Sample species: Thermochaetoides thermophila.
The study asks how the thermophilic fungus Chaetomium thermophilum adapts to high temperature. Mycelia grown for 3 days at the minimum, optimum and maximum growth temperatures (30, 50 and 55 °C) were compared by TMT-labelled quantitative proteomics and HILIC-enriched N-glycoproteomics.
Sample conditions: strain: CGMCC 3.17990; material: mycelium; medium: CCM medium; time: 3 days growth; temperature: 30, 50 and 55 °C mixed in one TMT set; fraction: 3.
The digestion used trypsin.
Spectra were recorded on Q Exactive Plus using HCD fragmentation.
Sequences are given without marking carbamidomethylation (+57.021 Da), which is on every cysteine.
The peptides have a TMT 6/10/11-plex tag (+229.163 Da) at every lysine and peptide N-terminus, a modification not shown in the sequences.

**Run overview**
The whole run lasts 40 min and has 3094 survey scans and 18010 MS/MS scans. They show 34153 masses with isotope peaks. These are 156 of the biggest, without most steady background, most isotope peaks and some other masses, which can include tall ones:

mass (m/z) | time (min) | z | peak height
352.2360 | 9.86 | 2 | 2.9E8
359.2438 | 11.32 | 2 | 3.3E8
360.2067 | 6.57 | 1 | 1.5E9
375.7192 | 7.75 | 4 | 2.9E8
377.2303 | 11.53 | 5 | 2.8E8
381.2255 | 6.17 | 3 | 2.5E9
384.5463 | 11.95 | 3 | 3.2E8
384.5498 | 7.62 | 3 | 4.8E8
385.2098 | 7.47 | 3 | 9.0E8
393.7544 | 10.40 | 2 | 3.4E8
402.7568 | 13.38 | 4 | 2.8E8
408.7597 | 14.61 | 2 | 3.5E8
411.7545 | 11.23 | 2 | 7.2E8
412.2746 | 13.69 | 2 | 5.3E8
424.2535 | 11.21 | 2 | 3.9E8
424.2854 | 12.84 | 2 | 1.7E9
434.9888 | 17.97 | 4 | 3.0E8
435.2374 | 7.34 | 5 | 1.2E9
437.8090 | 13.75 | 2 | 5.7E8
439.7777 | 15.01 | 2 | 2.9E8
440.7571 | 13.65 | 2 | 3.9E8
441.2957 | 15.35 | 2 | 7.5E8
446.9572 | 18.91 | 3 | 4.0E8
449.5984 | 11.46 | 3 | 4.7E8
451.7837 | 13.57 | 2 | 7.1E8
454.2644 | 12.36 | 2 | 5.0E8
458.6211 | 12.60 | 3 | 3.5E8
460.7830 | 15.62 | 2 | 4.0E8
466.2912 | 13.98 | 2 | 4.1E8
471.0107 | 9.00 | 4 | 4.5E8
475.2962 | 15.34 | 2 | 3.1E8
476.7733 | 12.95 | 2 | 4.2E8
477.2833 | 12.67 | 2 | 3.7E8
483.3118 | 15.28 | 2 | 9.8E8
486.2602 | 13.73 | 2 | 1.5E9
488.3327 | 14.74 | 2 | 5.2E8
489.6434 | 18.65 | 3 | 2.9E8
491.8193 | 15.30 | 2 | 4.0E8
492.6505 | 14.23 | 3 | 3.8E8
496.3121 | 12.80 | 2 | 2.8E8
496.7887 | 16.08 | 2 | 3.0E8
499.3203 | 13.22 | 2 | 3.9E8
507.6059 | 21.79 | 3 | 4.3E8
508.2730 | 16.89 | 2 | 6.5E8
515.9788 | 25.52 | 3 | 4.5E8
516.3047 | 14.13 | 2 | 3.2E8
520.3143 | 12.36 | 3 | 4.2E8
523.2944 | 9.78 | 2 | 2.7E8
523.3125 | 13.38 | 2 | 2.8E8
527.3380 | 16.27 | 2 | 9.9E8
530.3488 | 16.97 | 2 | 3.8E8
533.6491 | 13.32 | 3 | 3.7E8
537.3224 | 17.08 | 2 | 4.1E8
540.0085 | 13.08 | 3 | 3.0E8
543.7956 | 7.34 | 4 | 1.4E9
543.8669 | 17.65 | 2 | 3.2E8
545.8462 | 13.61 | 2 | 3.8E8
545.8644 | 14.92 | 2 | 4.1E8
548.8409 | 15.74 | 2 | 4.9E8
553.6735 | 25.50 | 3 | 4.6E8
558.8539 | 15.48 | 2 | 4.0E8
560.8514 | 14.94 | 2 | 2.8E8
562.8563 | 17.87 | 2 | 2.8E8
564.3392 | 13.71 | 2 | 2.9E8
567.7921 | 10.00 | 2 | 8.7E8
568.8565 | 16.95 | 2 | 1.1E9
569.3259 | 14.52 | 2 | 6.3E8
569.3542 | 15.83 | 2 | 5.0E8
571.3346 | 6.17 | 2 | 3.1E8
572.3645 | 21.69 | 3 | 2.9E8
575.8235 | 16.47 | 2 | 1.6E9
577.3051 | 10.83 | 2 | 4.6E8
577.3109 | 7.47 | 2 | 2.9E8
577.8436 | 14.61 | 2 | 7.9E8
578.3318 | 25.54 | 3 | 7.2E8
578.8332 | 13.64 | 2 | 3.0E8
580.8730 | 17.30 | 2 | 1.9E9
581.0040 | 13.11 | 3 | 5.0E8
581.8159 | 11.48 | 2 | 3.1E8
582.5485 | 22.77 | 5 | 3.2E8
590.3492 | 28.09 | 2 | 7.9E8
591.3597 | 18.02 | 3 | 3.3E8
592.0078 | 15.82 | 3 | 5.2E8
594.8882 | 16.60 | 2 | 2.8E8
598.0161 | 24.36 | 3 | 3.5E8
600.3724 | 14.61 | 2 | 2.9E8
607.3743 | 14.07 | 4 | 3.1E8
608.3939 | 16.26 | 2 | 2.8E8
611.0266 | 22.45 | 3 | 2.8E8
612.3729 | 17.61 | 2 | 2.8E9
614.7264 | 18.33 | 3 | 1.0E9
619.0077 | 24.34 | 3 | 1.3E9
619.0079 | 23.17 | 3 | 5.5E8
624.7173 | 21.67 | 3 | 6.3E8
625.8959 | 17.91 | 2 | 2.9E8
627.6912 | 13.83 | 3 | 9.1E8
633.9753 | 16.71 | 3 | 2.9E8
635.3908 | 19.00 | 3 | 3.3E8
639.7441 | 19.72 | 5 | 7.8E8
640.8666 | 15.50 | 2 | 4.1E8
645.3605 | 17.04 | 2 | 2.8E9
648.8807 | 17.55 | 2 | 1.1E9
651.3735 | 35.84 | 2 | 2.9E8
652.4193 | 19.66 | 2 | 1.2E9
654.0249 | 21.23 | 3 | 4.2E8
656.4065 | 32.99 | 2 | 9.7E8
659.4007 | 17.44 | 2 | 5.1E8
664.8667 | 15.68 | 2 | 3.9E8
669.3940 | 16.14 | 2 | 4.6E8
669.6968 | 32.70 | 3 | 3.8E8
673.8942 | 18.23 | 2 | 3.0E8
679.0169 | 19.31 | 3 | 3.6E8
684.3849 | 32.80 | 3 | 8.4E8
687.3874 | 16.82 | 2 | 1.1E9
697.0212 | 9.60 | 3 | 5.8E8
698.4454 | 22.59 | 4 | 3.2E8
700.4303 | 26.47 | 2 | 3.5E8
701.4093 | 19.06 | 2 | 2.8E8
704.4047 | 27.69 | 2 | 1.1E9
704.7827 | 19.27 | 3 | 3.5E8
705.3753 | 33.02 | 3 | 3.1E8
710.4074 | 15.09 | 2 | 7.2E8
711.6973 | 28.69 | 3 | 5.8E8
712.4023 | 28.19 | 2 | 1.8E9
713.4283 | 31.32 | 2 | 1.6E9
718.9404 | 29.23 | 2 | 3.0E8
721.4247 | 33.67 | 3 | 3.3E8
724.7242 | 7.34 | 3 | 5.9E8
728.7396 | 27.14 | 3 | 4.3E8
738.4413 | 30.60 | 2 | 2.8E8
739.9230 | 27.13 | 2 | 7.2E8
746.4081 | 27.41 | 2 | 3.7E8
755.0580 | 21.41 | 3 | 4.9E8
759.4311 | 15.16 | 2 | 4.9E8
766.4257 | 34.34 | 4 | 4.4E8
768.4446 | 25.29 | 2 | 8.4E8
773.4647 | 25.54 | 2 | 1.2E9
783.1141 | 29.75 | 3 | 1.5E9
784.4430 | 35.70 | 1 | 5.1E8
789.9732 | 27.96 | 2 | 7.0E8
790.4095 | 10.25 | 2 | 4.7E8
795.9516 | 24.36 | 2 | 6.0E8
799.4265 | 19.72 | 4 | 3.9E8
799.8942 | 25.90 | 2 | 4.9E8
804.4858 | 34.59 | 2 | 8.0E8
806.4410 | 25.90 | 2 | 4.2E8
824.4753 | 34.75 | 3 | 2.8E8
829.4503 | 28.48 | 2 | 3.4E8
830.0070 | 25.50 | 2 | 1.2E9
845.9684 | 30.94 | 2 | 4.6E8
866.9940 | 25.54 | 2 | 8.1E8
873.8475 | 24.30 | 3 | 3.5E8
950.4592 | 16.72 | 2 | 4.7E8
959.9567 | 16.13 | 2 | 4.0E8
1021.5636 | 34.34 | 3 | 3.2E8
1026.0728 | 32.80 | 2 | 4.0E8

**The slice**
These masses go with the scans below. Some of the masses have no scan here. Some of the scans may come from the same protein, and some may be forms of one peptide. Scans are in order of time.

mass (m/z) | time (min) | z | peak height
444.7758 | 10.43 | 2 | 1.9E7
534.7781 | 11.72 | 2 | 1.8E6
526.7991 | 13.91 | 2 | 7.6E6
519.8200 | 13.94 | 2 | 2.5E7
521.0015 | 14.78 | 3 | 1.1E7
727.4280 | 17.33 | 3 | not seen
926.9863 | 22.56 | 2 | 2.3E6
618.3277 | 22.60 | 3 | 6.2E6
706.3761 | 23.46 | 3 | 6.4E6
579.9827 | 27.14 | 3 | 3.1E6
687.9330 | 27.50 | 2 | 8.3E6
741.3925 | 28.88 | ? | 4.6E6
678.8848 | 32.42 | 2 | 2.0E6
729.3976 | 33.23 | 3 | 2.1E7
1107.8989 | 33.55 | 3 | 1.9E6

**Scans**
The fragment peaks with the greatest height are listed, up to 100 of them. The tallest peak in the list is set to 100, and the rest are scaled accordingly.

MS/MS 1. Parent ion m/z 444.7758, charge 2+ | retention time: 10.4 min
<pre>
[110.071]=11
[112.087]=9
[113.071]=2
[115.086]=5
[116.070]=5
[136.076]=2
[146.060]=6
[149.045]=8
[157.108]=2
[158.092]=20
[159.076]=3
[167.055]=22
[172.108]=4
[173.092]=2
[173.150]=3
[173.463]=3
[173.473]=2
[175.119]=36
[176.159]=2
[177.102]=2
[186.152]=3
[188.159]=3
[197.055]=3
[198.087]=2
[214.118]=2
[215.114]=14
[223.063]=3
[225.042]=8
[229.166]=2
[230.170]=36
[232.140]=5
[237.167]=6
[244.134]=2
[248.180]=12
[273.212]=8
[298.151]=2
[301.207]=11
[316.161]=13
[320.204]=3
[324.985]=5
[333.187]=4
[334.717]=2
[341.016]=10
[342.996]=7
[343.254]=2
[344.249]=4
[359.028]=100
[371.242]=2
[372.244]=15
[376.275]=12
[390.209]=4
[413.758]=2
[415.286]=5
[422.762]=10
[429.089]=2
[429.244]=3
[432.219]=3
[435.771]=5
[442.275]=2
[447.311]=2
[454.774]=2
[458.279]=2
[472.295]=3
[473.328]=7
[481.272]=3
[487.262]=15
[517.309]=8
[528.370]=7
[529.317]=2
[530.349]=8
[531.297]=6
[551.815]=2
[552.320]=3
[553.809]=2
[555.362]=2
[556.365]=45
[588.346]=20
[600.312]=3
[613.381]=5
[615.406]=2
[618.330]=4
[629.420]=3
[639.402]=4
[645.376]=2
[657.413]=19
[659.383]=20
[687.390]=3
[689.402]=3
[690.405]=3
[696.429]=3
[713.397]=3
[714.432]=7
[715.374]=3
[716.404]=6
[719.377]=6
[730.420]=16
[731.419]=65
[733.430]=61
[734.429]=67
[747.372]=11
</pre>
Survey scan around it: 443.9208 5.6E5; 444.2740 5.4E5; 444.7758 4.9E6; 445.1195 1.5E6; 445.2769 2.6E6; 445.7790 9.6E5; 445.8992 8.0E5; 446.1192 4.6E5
Ions assigned: 175.119 -> y1 | 232.140 -> y2 | 333.187 -> y3 | 517.309 -> y5 | 588.346 -> y6 | 301.207 -> b1 | 372.244 -> b2 | 556.365 -> b4 | 657.413 -> b5 | 714.432 -> b6 | 157.108 -> y1-H2O | 158.092 -> y1-NH3 | 215.114 -> y2-NH3 | 316.161 -> y3-NH3 | 429.244 -> y4-NH3 | 639.402 -> b5-H2O | 696.429 -> b6-H2O | 273.212 -> a1 | 344.249 -> a2 | 415.286 -> a3 | 528.370 -> a4 | 629.420 -> a5 | 435.771 -> precursor-H2O 2+ | 112.087 -> immonium R-NH3 | 230.170 -> tag ion
Plausible peptides:
* AAALTGR: 90%
Protein: Actin cytoskeleton-regulatory complex protein PAN1 (CTHT_0023240, G0S4R3, Chaetomium thermophilum)

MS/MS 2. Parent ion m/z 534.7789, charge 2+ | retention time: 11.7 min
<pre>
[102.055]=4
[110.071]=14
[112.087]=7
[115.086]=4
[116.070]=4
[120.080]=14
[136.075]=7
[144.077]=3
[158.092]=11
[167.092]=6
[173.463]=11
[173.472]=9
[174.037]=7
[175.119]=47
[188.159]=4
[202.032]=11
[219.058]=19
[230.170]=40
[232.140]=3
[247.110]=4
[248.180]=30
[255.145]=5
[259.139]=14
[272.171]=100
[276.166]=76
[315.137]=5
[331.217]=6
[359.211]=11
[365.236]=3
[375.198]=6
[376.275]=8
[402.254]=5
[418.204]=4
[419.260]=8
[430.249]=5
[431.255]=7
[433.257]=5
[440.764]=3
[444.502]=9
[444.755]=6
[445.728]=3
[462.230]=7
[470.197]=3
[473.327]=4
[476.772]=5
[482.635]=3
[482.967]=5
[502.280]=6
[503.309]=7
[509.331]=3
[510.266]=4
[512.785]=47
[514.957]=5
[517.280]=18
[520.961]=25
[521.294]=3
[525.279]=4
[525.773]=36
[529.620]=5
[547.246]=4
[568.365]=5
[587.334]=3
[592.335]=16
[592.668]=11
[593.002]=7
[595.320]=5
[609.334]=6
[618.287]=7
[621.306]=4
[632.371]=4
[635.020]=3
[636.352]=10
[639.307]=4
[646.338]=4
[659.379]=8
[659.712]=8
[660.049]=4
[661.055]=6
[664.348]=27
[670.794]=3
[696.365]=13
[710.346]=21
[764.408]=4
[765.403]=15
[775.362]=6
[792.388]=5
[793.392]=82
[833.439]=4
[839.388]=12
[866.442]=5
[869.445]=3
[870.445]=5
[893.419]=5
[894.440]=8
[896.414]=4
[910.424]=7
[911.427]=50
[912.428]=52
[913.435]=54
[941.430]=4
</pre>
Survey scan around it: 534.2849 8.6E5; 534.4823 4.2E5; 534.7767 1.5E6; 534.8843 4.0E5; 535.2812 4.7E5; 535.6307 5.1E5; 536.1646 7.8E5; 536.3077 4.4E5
Ions assigned: 175.119 -> y1 | 276.166 -> y2 | 639.307 -> y5 | 710.346 -> y6 | 359.211 -> b1 | 430.249 -> b2 | 517.280 -> b3 | 664.348 -> b4 | 793.392 -> b5 | 894.440 -> b6 | 158.092 -> y1-NH3 | 259.139 -> y2-NH3 | 646.338 -> b4-H2O | 331.217 -> a1 | 402.254 -> a2 | 636.352 -> a4 | 866.442 -> a6 | 525.773 -> precursor-H2O 2+ | 102.055 -> immonium E | 112.087 -> immonium R-NH3 | 120.080 -> immonium F | 230.170 -> tag ion
Plausible peptides:
* EASFETR: 95%
Protein: Uncharacterized protein (CTHT_0029830, G0S8G8, Chaetomium thermophilum)

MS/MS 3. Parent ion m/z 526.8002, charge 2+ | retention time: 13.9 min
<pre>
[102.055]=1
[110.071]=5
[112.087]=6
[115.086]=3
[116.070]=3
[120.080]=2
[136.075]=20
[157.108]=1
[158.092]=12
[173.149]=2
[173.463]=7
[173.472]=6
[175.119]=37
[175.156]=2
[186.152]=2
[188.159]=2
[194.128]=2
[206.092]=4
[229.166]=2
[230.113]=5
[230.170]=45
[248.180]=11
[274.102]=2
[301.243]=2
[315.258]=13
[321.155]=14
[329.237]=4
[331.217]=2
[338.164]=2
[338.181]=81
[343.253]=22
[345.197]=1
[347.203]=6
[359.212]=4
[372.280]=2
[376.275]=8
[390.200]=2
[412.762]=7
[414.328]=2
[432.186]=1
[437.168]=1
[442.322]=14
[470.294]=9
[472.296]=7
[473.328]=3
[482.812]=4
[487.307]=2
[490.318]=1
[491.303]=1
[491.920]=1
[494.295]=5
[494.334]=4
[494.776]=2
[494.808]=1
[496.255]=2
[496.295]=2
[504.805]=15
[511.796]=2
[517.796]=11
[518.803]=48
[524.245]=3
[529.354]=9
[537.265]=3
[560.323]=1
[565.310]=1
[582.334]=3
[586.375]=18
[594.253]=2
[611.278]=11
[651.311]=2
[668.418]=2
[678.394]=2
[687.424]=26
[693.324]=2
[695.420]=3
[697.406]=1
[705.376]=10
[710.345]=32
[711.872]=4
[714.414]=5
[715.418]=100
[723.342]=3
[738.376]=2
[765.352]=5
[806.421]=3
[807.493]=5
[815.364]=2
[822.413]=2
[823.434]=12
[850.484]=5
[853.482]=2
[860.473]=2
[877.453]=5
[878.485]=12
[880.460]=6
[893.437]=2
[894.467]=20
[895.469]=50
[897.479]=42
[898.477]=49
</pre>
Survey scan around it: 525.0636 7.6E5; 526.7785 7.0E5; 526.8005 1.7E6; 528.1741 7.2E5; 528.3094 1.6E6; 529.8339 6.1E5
Ions assigned: 175.119 -> y1 | 338.181 -> y2 | 524.245 -> y4 | 611.278 -> y5 | 710.345 -> y6 | 343.253 -> b1 | 442.322 -> b2 | 529.354 -> b3 | 586.375 -> b4 | 715.418 -> b5 | 878.485 -> b6 | 157.108 -> y1-H2O | 158.092 -> y1-NH3 | 321.155 -> y2-NH3 | 594.253 -> y5-NH3 | 693.324 -> y6-NH3 | 697.406 -> b5-H2O | 860.473 -> b6-H2O | 315.258 -> a1 | 414.328 -> a2 | 687.424 -> a5 | 850.484 -> a6 | 517.796 -> precursor-H2O 2+ | 274.102 -> internal SGE | 437.168 -> internal SGEY | 102.055 -> immonium E | 112.087 -> immonium R-NH3 | 136.075 -> immonium Y | 230.170 -> tag ion
Plausible peptides:
* IVSGEYR: 99%
Protein: Serine aminopeptidase S33 domain-containing protein (CTHT_0056750, G0SCC7, Chaetomium thermophilum)

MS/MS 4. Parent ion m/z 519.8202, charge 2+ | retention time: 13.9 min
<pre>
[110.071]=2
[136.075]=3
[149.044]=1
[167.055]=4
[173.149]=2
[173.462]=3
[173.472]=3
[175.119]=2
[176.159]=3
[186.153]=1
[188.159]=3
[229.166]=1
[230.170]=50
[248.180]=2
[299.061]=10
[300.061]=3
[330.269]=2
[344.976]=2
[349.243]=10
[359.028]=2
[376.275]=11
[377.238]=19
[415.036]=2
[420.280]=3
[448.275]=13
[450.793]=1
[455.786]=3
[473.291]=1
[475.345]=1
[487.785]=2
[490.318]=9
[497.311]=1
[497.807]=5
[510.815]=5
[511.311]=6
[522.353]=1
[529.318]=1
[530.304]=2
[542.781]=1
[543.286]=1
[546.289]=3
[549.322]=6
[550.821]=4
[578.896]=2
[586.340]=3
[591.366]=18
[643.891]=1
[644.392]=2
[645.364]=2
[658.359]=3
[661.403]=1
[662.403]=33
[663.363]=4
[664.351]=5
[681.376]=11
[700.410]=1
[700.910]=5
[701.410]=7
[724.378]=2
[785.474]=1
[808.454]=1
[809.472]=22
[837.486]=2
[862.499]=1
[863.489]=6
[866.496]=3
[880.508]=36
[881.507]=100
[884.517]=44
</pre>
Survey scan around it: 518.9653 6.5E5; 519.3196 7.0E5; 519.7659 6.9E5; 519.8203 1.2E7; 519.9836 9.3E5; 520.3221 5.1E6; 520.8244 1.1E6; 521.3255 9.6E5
Ions assigned: nothing assigned
Plausible peptides: no peptide assigned

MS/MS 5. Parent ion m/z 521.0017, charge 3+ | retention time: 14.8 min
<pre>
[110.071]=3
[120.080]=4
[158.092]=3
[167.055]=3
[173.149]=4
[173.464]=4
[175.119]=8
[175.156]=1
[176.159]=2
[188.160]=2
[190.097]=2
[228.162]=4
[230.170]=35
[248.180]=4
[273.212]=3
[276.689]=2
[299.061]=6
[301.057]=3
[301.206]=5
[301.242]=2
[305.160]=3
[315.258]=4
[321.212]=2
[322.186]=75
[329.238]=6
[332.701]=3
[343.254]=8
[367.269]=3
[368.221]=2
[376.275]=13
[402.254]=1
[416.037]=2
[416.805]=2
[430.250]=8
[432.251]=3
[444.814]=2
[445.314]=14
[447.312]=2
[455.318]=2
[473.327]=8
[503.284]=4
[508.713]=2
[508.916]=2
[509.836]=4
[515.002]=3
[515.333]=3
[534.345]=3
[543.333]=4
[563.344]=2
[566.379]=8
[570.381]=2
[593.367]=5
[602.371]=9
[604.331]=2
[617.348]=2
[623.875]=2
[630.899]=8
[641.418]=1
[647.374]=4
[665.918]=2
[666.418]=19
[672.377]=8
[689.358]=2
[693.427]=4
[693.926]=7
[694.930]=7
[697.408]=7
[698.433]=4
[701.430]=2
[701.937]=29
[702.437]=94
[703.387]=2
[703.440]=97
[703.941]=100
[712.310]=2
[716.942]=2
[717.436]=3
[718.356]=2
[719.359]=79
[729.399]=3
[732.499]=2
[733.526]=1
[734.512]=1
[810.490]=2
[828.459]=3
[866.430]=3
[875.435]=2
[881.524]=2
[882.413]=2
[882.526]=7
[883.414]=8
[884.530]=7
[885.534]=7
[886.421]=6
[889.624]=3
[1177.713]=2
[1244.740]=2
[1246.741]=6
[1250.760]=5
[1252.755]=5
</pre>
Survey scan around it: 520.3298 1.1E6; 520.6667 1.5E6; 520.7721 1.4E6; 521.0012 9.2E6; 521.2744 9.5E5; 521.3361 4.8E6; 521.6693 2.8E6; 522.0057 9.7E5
Ions assigned: 376.275 -> y1 | 733.526 -> y2 | 367.269 -> y2 2+ | 416.805 -> y3 2+ | 889.624 -> y4 | 445.314 -> y4 2+ | 509.836 -> y5 2+ | 566.379 -> y6 2+ | 630.899 -> y7 2+ | 301.206 -> b1 | 430.250 -> b2 | 543.333 -> b3 | 672.377 -> b4 | 729.399 -> b5 | 828.459 -> b6 | 593.367 -> b7 2+ | 273.212 -> a1 | 402.254 -> a2 | 515.002 -> precursor-H2O 3+ | 515.333 -> precursor-NH3 3+ | 230.170 -> tag ion
Plausible peptides:
* AELEGVKK: 45%
* AEIEGVKK: 45%
The sequence fits with Ile and with Leu.

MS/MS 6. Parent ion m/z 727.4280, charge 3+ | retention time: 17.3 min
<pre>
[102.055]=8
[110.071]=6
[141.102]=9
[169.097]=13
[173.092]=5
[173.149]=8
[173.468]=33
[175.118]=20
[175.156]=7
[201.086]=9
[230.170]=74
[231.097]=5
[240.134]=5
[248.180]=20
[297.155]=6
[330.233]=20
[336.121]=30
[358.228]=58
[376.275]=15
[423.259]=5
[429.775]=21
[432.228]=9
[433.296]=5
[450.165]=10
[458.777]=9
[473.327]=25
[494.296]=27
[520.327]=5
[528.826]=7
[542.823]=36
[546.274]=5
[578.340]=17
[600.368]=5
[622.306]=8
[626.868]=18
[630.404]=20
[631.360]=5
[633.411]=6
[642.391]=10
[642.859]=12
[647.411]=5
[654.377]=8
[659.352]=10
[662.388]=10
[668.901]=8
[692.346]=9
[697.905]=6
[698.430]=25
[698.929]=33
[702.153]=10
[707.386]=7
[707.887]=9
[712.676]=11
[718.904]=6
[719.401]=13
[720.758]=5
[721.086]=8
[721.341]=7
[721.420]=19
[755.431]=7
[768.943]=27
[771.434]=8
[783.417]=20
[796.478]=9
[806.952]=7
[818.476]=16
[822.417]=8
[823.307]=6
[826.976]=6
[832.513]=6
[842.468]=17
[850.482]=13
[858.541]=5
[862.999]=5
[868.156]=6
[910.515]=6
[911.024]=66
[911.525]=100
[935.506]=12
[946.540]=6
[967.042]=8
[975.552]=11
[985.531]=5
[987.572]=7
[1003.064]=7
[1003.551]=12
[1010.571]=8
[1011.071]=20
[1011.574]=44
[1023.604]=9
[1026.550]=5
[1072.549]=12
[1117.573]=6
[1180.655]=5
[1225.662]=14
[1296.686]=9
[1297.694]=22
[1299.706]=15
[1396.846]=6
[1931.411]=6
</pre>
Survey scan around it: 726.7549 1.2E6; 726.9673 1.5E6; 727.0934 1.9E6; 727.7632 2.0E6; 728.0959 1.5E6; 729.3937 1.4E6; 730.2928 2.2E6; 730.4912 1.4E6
Ions assigned: 175.118 -> y1 | 642.391 -> y6 | 771.434 -> y7 | 842.468 -> y8 | 600.368 -> y9 2+ | 698.430 -> y11 2+ | 826.976 -> y13 2+ | 911.024 -> y15 2+ | 358.228 -> b1 | 654.377 -> b4 | 783.417 -> b5 | 668.901 -> b8 2+ | 768.943 -> b10 2+ | 818.476 -> b11 2+ | 910.515 -> b13 2+ | 330.233 -> a1 | 720.758 -> precursor-H2O 3+ | 721.086 -> precursor-NH3 3+ | 297.155 -> internal PAQ | 102.055 -> immonium E | 230.170 -> tag ion | 698.929 -> y11 2+ isotope | 721.420 -> precursor-NH3 3+ isotope | 911.525 -> y15 2+ isotope
Plausible peptides:
* QPAQEPVKAEVPSALR selected as M+2: 99%
Protein: Actin cytoskeleton-regulatory complex protein PAN1 (CTHT_0023240, G0S4R3, Chaetomium thermophilum)

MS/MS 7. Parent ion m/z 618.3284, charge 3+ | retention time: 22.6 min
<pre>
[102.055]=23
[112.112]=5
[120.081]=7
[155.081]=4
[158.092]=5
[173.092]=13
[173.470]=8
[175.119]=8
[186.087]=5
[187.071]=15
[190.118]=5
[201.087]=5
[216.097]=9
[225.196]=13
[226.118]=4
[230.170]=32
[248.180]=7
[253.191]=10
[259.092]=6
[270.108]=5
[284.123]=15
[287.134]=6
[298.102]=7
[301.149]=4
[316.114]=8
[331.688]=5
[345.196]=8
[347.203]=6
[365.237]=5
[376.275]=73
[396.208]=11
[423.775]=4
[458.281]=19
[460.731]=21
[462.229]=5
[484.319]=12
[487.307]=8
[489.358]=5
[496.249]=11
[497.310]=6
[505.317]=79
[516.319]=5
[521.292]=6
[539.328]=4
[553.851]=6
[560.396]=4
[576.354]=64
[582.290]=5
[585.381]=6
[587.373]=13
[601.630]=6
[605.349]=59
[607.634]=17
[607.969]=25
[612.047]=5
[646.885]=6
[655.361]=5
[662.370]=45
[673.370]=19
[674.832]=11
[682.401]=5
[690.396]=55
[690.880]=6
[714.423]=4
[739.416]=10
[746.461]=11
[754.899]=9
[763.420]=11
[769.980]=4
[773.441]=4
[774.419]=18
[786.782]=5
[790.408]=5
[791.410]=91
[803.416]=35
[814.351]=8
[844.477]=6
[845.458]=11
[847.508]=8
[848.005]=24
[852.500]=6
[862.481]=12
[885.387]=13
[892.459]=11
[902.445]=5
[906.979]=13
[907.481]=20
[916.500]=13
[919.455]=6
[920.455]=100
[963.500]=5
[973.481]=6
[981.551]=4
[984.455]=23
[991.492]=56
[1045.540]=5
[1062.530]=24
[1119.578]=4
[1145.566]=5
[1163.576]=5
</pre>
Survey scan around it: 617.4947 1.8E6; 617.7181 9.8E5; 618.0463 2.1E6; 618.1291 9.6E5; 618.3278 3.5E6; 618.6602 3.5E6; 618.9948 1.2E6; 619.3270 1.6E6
Ions assigned: 376.275 -> y1 | 505.317 -> y2 | 576.354 -> y3 | 690.396 -> y4 | 862.481 -> y6 | 754.899 -> y12 2+ | 345.196 -> b1 | 458.281 -> b2 | 605.349 -> b3 | 662.370 -> b4 | 791.410 -> b5 | 920.455 -> b6 | 991.492 -> b7 | 1062.530 -> b8 | 1163.576 -> b9 | 487.307 -> y2-H2O | 673.370 -> y4-NH3 | 773.441 -> y5-H2O | 774.419 -> y5-NH3 | 844.477 -> y6-H2O | 845.458 -> y6-NH3 | 916.500 -> y7-NH3 | 1045.540 -> y8-NH3 | 902.445 -> b6-H2O | 973.481 -> b7-H2O | 1145.566 -> b9-H2O | 763.420 -> a5 | 892.459 -> a6 | 963.500 -> a7 | 155.081 -> internal AT-H2O | 158.092 -> internal NA-CO | 173.092 -> internal AT | 186.087 -> internal NA | 187.071 -> internal GE | 201.087 -> internal EA | 216.097 -> internal TN | 259.092 -> internal EE | 287.134 -> internal ATN | 298.102 -> internal GEE-H2O | 316.114 -> internal GEE | 102.055 -> immonium E | 120.081 -> immonium F | 230.170 -> tag ion
Plausible peptides:
* DLFGEEAATNAEK: 99%
Protein: Putative cohesin complex protein (CTHT_0056640, G0SCB6, Chaetomium thermophilum)

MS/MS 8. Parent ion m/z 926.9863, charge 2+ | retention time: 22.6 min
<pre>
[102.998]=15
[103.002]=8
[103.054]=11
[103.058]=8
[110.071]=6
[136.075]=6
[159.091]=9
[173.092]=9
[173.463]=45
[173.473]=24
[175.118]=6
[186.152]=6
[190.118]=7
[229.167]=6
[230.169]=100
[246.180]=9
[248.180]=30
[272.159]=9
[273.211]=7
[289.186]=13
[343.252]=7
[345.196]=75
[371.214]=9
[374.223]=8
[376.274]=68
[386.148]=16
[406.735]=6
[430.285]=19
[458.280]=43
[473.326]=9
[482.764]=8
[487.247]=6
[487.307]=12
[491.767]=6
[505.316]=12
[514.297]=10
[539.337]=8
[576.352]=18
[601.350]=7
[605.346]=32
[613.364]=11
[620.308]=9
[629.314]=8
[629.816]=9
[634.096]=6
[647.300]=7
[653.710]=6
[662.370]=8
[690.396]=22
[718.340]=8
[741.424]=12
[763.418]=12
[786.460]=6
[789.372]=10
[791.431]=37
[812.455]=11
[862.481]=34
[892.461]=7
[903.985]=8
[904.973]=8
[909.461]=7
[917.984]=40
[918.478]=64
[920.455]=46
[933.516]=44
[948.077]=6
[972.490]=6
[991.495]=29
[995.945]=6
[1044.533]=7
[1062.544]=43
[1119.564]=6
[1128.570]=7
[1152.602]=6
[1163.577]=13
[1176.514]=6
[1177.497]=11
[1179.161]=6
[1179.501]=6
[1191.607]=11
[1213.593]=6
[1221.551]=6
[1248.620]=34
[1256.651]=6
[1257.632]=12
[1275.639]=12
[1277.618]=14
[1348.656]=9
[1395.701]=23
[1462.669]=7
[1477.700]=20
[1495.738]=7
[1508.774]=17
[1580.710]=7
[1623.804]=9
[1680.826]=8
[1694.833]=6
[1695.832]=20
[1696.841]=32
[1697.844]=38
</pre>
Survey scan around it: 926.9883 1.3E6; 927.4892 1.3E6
The same neutral mass as scan 7, at another charge and at about the same time. Recurring here: scan 7's b6, b7, b9, y1, y2, y3, y4 and y6.
Ions assigned: 376.274 -> y1 | 505.316 -> y2 | 576.352 -> y3 | 690.396 -> y4 | 862.481 -> y6 | 933.516 -> y7 | 1191.607 -> y9 | 1248.620 -> y10 | 1395.701 -> y11 | 1508.774 -> y12 | 345.196 -> b1 | 458.280 -> b2 | 605.346 -> b3 | 662.370 -> b4 | 920.455 -> b6 | 991.495 -> b7 | 1163.577 -> b9 | 1277.618 -> b10 | 1348.656 -> b11 | 1477.700 -> b12 | 487.307 -> y2-H2O | 430.285 -> a2 | 892.461 -> a6 | 917.984 -> precursor-H2O 2+ | 918.478 -> precursor-NH3 2+ | 173.092 -> internal AT | 230.169 -> tag ion
Plausible peptides:
* DLFGEEAATNAEK: 99%
Protein: Putative cohesin complex protein (CTHT_0056640, G0SCB6, Chaetomium thermophilum)

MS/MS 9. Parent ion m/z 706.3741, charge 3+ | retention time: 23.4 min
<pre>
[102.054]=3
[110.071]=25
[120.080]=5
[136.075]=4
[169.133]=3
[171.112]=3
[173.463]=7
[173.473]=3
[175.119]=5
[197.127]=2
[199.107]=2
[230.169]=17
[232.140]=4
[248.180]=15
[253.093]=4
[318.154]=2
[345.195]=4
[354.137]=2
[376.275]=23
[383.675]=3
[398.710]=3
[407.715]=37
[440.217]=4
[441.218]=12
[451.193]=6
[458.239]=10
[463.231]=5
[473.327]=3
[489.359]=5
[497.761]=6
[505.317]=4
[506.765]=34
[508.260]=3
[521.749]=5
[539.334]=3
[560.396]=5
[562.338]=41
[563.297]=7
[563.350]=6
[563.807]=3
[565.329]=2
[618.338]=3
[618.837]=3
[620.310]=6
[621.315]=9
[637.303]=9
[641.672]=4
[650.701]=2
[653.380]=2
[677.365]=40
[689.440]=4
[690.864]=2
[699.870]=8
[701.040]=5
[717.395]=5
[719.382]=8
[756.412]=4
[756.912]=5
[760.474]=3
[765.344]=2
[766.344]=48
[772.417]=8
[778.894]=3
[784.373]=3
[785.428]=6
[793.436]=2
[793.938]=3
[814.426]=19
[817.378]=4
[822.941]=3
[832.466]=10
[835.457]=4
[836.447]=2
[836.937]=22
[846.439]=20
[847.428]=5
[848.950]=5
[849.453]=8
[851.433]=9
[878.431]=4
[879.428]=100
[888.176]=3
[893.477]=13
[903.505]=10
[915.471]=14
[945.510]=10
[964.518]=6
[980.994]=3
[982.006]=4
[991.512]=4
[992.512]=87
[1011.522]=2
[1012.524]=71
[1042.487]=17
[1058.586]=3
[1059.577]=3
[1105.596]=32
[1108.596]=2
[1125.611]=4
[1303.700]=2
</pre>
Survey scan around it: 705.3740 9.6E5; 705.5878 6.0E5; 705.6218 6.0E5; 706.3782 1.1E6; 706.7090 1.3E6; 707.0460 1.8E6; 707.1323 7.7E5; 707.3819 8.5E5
Ions assigned: 376.275 -> y1 | 505.317 -> y2 | 562.338 -> y3 | 677.365 -> y4 | 814.426 -> y5 | 407.715 -> y5 2+ | 915.471 -> y6 | 458.239 -> y6 2+ | 1012.524 -> y7 | 506.765 -> y7 2+ | 1125.611 -> y8 | 345.195 -> b1 | 508.260 -> b2 | 637.303 -> b3 | 766.344 -> b4 | 879.428 -> b5 | 992.512 -> b6 | 1105.596 -> b7 | 1303.700 -> b9 | 398.710 -> y5-H2O 2+ | 497.761 -> y7-H2O 2+ | 851.433 -> a5 | 964.518 -> a6 | 171.112 -> internal PT-CO | 199.107 -> internal PT | 253.093 -> internal HD | 354.137 -> internal THD | 451.193 -> internal PTHD | 102.054 -> immonium E | 110.071 -> immonium H | 136.075 -> immonium Y | 230.169 -> tag ion
Plausible peptides:
* DYEELIIPTHDGEK: 99%
Protein: Serine aminopeptidase S33 domain-containing protein (CTHT_0056750, G0SCC7, Chaetomium thermophilum)

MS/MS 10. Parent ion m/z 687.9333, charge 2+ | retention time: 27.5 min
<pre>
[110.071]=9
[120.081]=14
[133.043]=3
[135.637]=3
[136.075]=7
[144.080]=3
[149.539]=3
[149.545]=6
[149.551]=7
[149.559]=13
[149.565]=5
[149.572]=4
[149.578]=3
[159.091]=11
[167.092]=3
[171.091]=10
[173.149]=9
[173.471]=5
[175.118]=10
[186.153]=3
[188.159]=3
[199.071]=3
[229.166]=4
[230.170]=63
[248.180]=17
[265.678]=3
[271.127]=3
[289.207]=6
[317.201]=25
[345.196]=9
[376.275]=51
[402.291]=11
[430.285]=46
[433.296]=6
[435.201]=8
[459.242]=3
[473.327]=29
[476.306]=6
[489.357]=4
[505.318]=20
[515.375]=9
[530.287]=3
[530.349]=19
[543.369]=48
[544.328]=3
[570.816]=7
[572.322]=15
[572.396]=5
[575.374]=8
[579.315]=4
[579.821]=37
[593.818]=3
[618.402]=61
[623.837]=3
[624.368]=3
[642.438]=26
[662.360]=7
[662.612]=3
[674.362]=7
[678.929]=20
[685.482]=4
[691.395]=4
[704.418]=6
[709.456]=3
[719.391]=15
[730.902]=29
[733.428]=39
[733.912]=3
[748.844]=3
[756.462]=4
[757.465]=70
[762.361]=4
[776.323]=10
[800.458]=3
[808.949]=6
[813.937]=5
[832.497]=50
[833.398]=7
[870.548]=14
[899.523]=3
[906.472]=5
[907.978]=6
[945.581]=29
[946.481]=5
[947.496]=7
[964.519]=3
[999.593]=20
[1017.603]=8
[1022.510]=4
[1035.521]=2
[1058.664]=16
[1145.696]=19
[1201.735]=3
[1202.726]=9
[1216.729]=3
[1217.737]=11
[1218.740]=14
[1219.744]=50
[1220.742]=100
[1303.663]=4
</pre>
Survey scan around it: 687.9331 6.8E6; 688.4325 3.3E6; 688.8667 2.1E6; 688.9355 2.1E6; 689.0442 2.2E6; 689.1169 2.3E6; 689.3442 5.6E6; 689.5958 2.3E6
Ions assigned: 376.275 -> y1 | 505.318 -> y2 | 618.402 -> y3 | 733.428 -> y4 | 832.497 -> y5 | 945.581 -> y6 | 1058.664 -> y7 | 317.201 -> b1 | 430.285 -> b2 | 543.369 -> b3 | 642.438 -> b4 | 757.465 -> b5 | 870.548 -> b6 | 999.593 -> b7 | 289.207 -> a1 | 402.291 -> a2 | 515.375 -> a3 | 678.929 -> precursor-H2O 2+ | 230.170 -> tag ion
Plausible peptides:
* SLIVDLEK: 99%
Protein: Dioxygenase-like protein (CTHT_0012010, G0S117, Chaetomium thermophilum)

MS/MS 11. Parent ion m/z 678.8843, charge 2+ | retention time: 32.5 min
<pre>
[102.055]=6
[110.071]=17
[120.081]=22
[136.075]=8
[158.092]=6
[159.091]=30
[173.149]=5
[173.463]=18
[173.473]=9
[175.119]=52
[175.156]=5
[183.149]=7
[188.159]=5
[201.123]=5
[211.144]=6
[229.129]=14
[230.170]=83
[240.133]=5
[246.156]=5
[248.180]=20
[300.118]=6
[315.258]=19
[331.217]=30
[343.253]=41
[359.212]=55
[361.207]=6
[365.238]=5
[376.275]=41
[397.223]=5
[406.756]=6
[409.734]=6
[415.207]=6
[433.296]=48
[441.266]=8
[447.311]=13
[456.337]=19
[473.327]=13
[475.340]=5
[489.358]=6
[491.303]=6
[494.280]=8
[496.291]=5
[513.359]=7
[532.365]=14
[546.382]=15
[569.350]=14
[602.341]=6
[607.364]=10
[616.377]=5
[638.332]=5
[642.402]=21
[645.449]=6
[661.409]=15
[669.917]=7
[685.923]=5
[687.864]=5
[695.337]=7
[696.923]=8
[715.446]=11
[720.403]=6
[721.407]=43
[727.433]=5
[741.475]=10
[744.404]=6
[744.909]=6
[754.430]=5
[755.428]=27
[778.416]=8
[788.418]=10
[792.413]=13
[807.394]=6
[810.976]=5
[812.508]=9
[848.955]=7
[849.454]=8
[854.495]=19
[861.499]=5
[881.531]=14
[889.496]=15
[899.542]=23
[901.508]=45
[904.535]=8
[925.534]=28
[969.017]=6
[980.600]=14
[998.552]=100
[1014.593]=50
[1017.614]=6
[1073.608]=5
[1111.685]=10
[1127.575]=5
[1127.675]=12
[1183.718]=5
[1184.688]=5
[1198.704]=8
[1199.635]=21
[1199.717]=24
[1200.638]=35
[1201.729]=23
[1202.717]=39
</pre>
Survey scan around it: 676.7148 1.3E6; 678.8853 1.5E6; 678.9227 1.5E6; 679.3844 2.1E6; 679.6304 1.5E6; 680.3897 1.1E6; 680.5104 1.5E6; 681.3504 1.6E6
Ions assigned: 175.119 -> y1 | 246.156 -> y2 | 602.341 -> y5 | 788.418 -> y6 | 901.508 -> y7 | 998.552 -> y8 | 359.212 -> b1 | 569.350 -> b3 | 755.428 -> b4 | 854.495 -> b5 | 925.534 -> b6 | 158.092 -> y1-NH3 | 229.129 -> y2-NH3 | 415.207 -> y3-NH3 | 331.217 -> a1 | 727.433 -> a4 | 397.223 -> internal PLW | 496.291 -> internal PLWV | 102.055 -> immonium E | 159.091 -> immonium W | 230.170 -> tag ion
Plausible peptides:
* EPLWVAWAR: 99%
Protein: Uncharacterized protein (CTHT_0029830, G0S8G8, Chaetomium thermophilum)

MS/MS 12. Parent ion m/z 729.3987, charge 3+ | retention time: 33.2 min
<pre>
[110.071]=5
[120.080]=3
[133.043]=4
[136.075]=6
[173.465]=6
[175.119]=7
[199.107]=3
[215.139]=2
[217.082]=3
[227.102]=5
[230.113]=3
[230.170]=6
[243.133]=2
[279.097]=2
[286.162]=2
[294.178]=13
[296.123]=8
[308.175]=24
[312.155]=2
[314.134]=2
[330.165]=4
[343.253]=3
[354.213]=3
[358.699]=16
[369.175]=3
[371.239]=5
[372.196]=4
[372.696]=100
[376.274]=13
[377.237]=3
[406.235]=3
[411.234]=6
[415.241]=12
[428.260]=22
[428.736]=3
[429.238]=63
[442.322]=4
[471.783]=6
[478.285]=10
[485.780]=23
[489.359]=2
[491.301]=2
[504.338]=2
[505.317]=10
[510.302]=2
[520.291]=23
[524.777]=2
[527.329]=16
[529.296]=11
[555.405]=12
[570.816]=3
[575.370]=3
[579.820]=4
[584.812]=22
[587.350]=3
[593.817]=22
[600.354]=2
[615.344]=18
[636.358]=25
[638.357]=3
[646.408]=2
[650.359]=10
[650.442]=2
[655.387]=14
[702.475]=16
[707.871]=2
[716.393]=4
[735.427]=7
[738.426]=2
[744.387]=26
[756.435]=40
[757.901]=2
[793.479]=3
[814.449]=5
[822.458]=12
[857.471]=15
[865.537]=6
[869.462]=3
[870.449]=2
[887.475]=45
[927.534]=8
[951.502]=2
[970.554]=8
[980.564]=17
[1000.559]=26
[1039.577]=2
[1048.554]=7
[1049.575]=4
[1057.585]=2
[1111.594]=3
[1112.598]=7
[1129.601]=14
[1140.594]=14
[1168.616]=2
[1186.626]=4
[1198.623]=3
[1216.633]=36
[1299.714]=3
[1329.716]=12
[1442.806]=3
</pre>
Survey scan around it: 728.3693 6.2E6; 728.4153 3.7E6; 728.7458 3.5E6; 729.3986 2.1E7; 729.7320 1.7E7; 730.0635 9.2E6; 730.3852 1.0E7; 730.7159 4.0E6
Ions assigned: 175.119 -> y1 | 371.239 -> y3 | 428.260 -> y4 | 527.329 -> y5 | 655.387 -> y6 | 756.435 -> y7 | 887.475 -> y8 | 1000.559 -> y9 | 1129.601 -> y10 | 1216.633 -> y11 | 1329.716 -> y12 | 1442.806 -> y13 | 377.237 -> b1 | 478.285 -> b2 | 615.344 -> b3 | 308.175 -> b3 2+ | 744.387 -> b4 | 372.696 -> b4 2+ | 857.471 -> b5 | 429.238 -> b5 2+ | 970.554 -> b6 | 485.780 -> b6 2+ | 1057.585 -> b7 | 529.296 -> b7 2+ | 1186.626 -> b8 | 593.817 -> b8 2+ | 1299.714 -> b9 | 650.359 -> b9 2+ | 354.213 -> y3-NH3 | 411.234 -> y4-NH3 | 510.302 -> y5-NH3 | 638.357 -> y6-NH3 | 738.426 -> y7-H2O | 869.462 -> y8-H2O | 870.449 -> y8-NH3 | 1111.594 -> y10-H2O | 1198.623 -> y11-H2O | 1039.577 -> b7-H2O | 520.291 -> b7-H2O 2+ | 1168.616 -> b8-H2O | 584.812 -> b8-H2O 2+ | 587.350 -> a3 | 716.393 -> a4 | 215.139 -> internal EL-CO | 217.082 -> internal SE | 230.113 -> internal TQ | 243.133 -> internal EL | 312.155 -> internal LSE-H2O | 330.165 -> internal LSE | 110.071 -> immonium H | 120.080 -> immonium F | 230.170 -> tag ion
Plausible peptides:
* FTHELLSELMTQVGPVR: 99%
Protein: RRM domain-containing protein (CTHT_0061980, G0SE06, Chaetomium thermophilum)
Further peaks fit a co-eluting peptide: LVLFYDCPESVMEK, 3+, precursor 730.05. Ions: 376.274 -> y1 | 442.322 -> b2 | 505.317 -> y2 | 555.405 -> b3 | 636.358 -> y3 | 702.475 -> b4 | 735.427 -> y4 | 822.458 -> y5 | 865.537 -> b5 | 951.502 -> y6 | 980.564 -> b6 | 1048.554 -> y7 | 1140.594 -> b7

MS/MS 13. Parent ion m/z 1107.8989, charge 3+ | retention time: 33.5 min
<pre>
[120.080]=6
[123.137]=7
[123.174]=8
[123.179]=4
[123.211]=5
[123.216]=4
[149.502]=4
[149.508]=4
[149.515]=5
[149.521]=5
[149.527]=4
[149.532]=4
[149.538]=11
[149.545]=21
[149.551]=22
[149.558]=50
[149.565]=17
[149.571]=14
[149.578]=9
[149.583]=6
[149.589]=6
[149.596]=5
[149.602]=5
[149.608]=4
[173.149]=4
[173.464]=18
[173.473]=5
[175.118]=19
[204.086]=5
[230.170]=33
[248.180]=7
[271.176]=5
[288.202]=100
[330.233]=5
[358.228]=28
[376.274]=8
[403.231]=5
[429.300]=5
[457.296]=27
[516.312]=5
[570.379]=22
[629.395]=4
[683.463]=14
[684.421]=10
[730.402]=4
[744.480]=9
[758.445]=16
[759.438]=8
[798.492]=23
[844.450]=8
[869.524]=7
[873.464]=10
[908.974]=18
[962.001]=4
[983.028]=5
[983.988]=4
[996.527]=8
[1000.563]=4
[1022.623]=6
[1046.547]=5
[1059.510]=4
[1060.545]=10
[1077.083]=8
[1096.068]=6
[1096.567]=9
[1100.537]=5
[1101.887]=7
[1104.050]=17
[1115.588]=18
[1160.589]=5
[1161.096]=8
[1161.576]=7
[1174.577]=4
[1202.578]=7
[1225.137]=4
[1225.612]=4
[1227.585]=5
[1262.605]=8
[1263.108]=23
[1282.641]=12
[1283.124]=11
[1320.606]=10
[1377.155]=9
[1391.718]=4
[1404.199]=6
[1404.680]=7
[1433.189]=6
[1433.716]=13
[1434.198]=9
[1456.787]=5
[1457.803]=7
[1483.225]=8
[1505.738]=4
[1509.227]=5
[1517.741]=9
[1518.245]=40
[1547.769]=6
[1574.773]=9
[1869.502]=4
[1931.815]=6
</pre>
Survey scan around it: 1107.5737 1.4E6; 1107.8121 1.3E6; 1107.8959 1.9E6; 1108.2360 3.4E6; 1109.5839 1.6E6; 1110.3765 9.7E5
Ions assigned: 175.118 -> y1 | 288.202 -> y2 | 403.231 -> y3 | 516.312 -> y4 | 629.395 -> y5 | 758.445 -> y6 | 873.464 -> y7 | 1202.578 -> y10 | 844.450 -> y12 2+ | 908.974 -> y13 2+ | 1104.050 -> y16 2+ | 1161.576 -> y17 2+ | 1262.605 -> y19 2+ | 1433.189 -> y22 2+ | 358.228 -> b1 | 457.296 -> b2 | 570.379 -> b3 | 683.463 -> b4 | 798.492 -> b5 | 869.524 -> b6 | 1000.563 -> b7 | 1115.588 -> b8 | 1505.738 -> b11 | 996.527 -> b13 2+ | 1060.545 -> b14 2+ | 1096.068 -> b15 2+ | 1160.589 -> b16 2+ | 1225.137 -> b17 2+ | 1282.641 -> b18 2+ | 1517.741 -> b22 2+ | 271.176 -> y2-NH3 | 1509.227 -> b22-NH3 2+ | 330.233 -> a1 | 429.300 -> a2 | 1101.887 -> precursor-H2O 3+ | 120.080 -> immonium F | 230.170 -> tag ion | 1096.567 -> b15 2+ isotope | 1161.096 -> b16 2+ isotope | 1263.108 -> y19 2+ isotope
Plausible peptides:
* QVLLDAMDFQDEKQAEEDELLDLR: 99%
Protein: Actin cytoskeleton-regulatory complex protein PAN1 (CTHT_0023240, G0S4R3, Chaetomium thermophilum)

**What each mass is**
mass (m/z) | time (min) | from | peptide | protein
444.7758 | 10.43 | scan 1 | AAALTGR | Actin cytoskeleton-regulatory complex protein PAN1 (G0S4R3)
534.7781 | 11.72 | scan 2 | EASFETR | Uncharacterized protein (G0S8G8)
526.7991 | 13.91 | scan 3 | IVSGEYR | Serine aminopeptidase S33 domain-containing protein (G0SCC7)
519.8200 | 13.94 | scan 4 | not assigned | -
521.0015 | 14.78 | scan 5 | AELEGVKK (I or L uncertain) | -
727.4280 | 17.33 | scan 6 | QPAQEPVKAEVPSALR selected as M+2 | Actin cytoskeleton-regulatory complex protein PAN1 (G0S4R3)
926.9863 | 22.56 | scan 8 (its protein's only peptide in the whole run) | DLFGEEAATNAEK | Putative cohesin complex protein (G0SCB6) (rests on one peptide)
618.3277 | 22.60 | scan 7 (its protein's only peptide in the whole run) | DLFGEEAATNAEK | Putative cohesin complex protein (G0SCB6) (rests on one peptide)
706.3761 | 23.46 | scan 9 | DYEELIIPTHDGEK | Serine aminopeptidase S33 domain-containing protein (G0SCC7)
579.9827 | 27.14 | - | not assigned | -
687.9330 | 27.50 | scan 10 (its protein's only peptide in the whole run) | SLIVDLEK | Dioxygenase-like protein (G0S117) (rests on one peptide)
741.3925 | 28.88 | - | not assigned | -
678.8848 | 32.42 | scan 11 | EPLWVAWAR | Uncharacterized protein (G0S8G8)
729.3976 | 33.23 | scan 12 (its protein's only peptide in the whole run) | FTHELLSELMTQVGPVR | RRM domain-containing protein (G0SE06) (rests on one peptide)
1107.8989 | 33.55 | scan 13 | QVLLDAMDFQDEKQAEEDELLDLR | Actin cytoskeleton-regulatory complex protein PAN1 (G0S4R3)

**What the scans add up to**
- Scans 1, 6 and 13: 3 peptides of Actin cytoskeleton-regulatory complex protein PAN1 (CTHT_0023240, G0S4R3, Chaetomium thermophilum). These scans cover residues 632-655, 769-775 and 878-893 of its 1466 residues.
- Scans 2 and 11: 2 peptides of Uncharacterized protein (CTHT_0029830, G0S8G8, Chaetomium thermophilum). These scans cover residues 115-121 and 363-371 of its 1340 residues.
- Scans 3 and 9: 2 peptides of Serine aminopeptidase S33 domain-containing protein (CTHT_0056750, G0SCC7, Chaetomium thermophilum). These scans cover residues 83-96 and 315-321 of its 329 residues.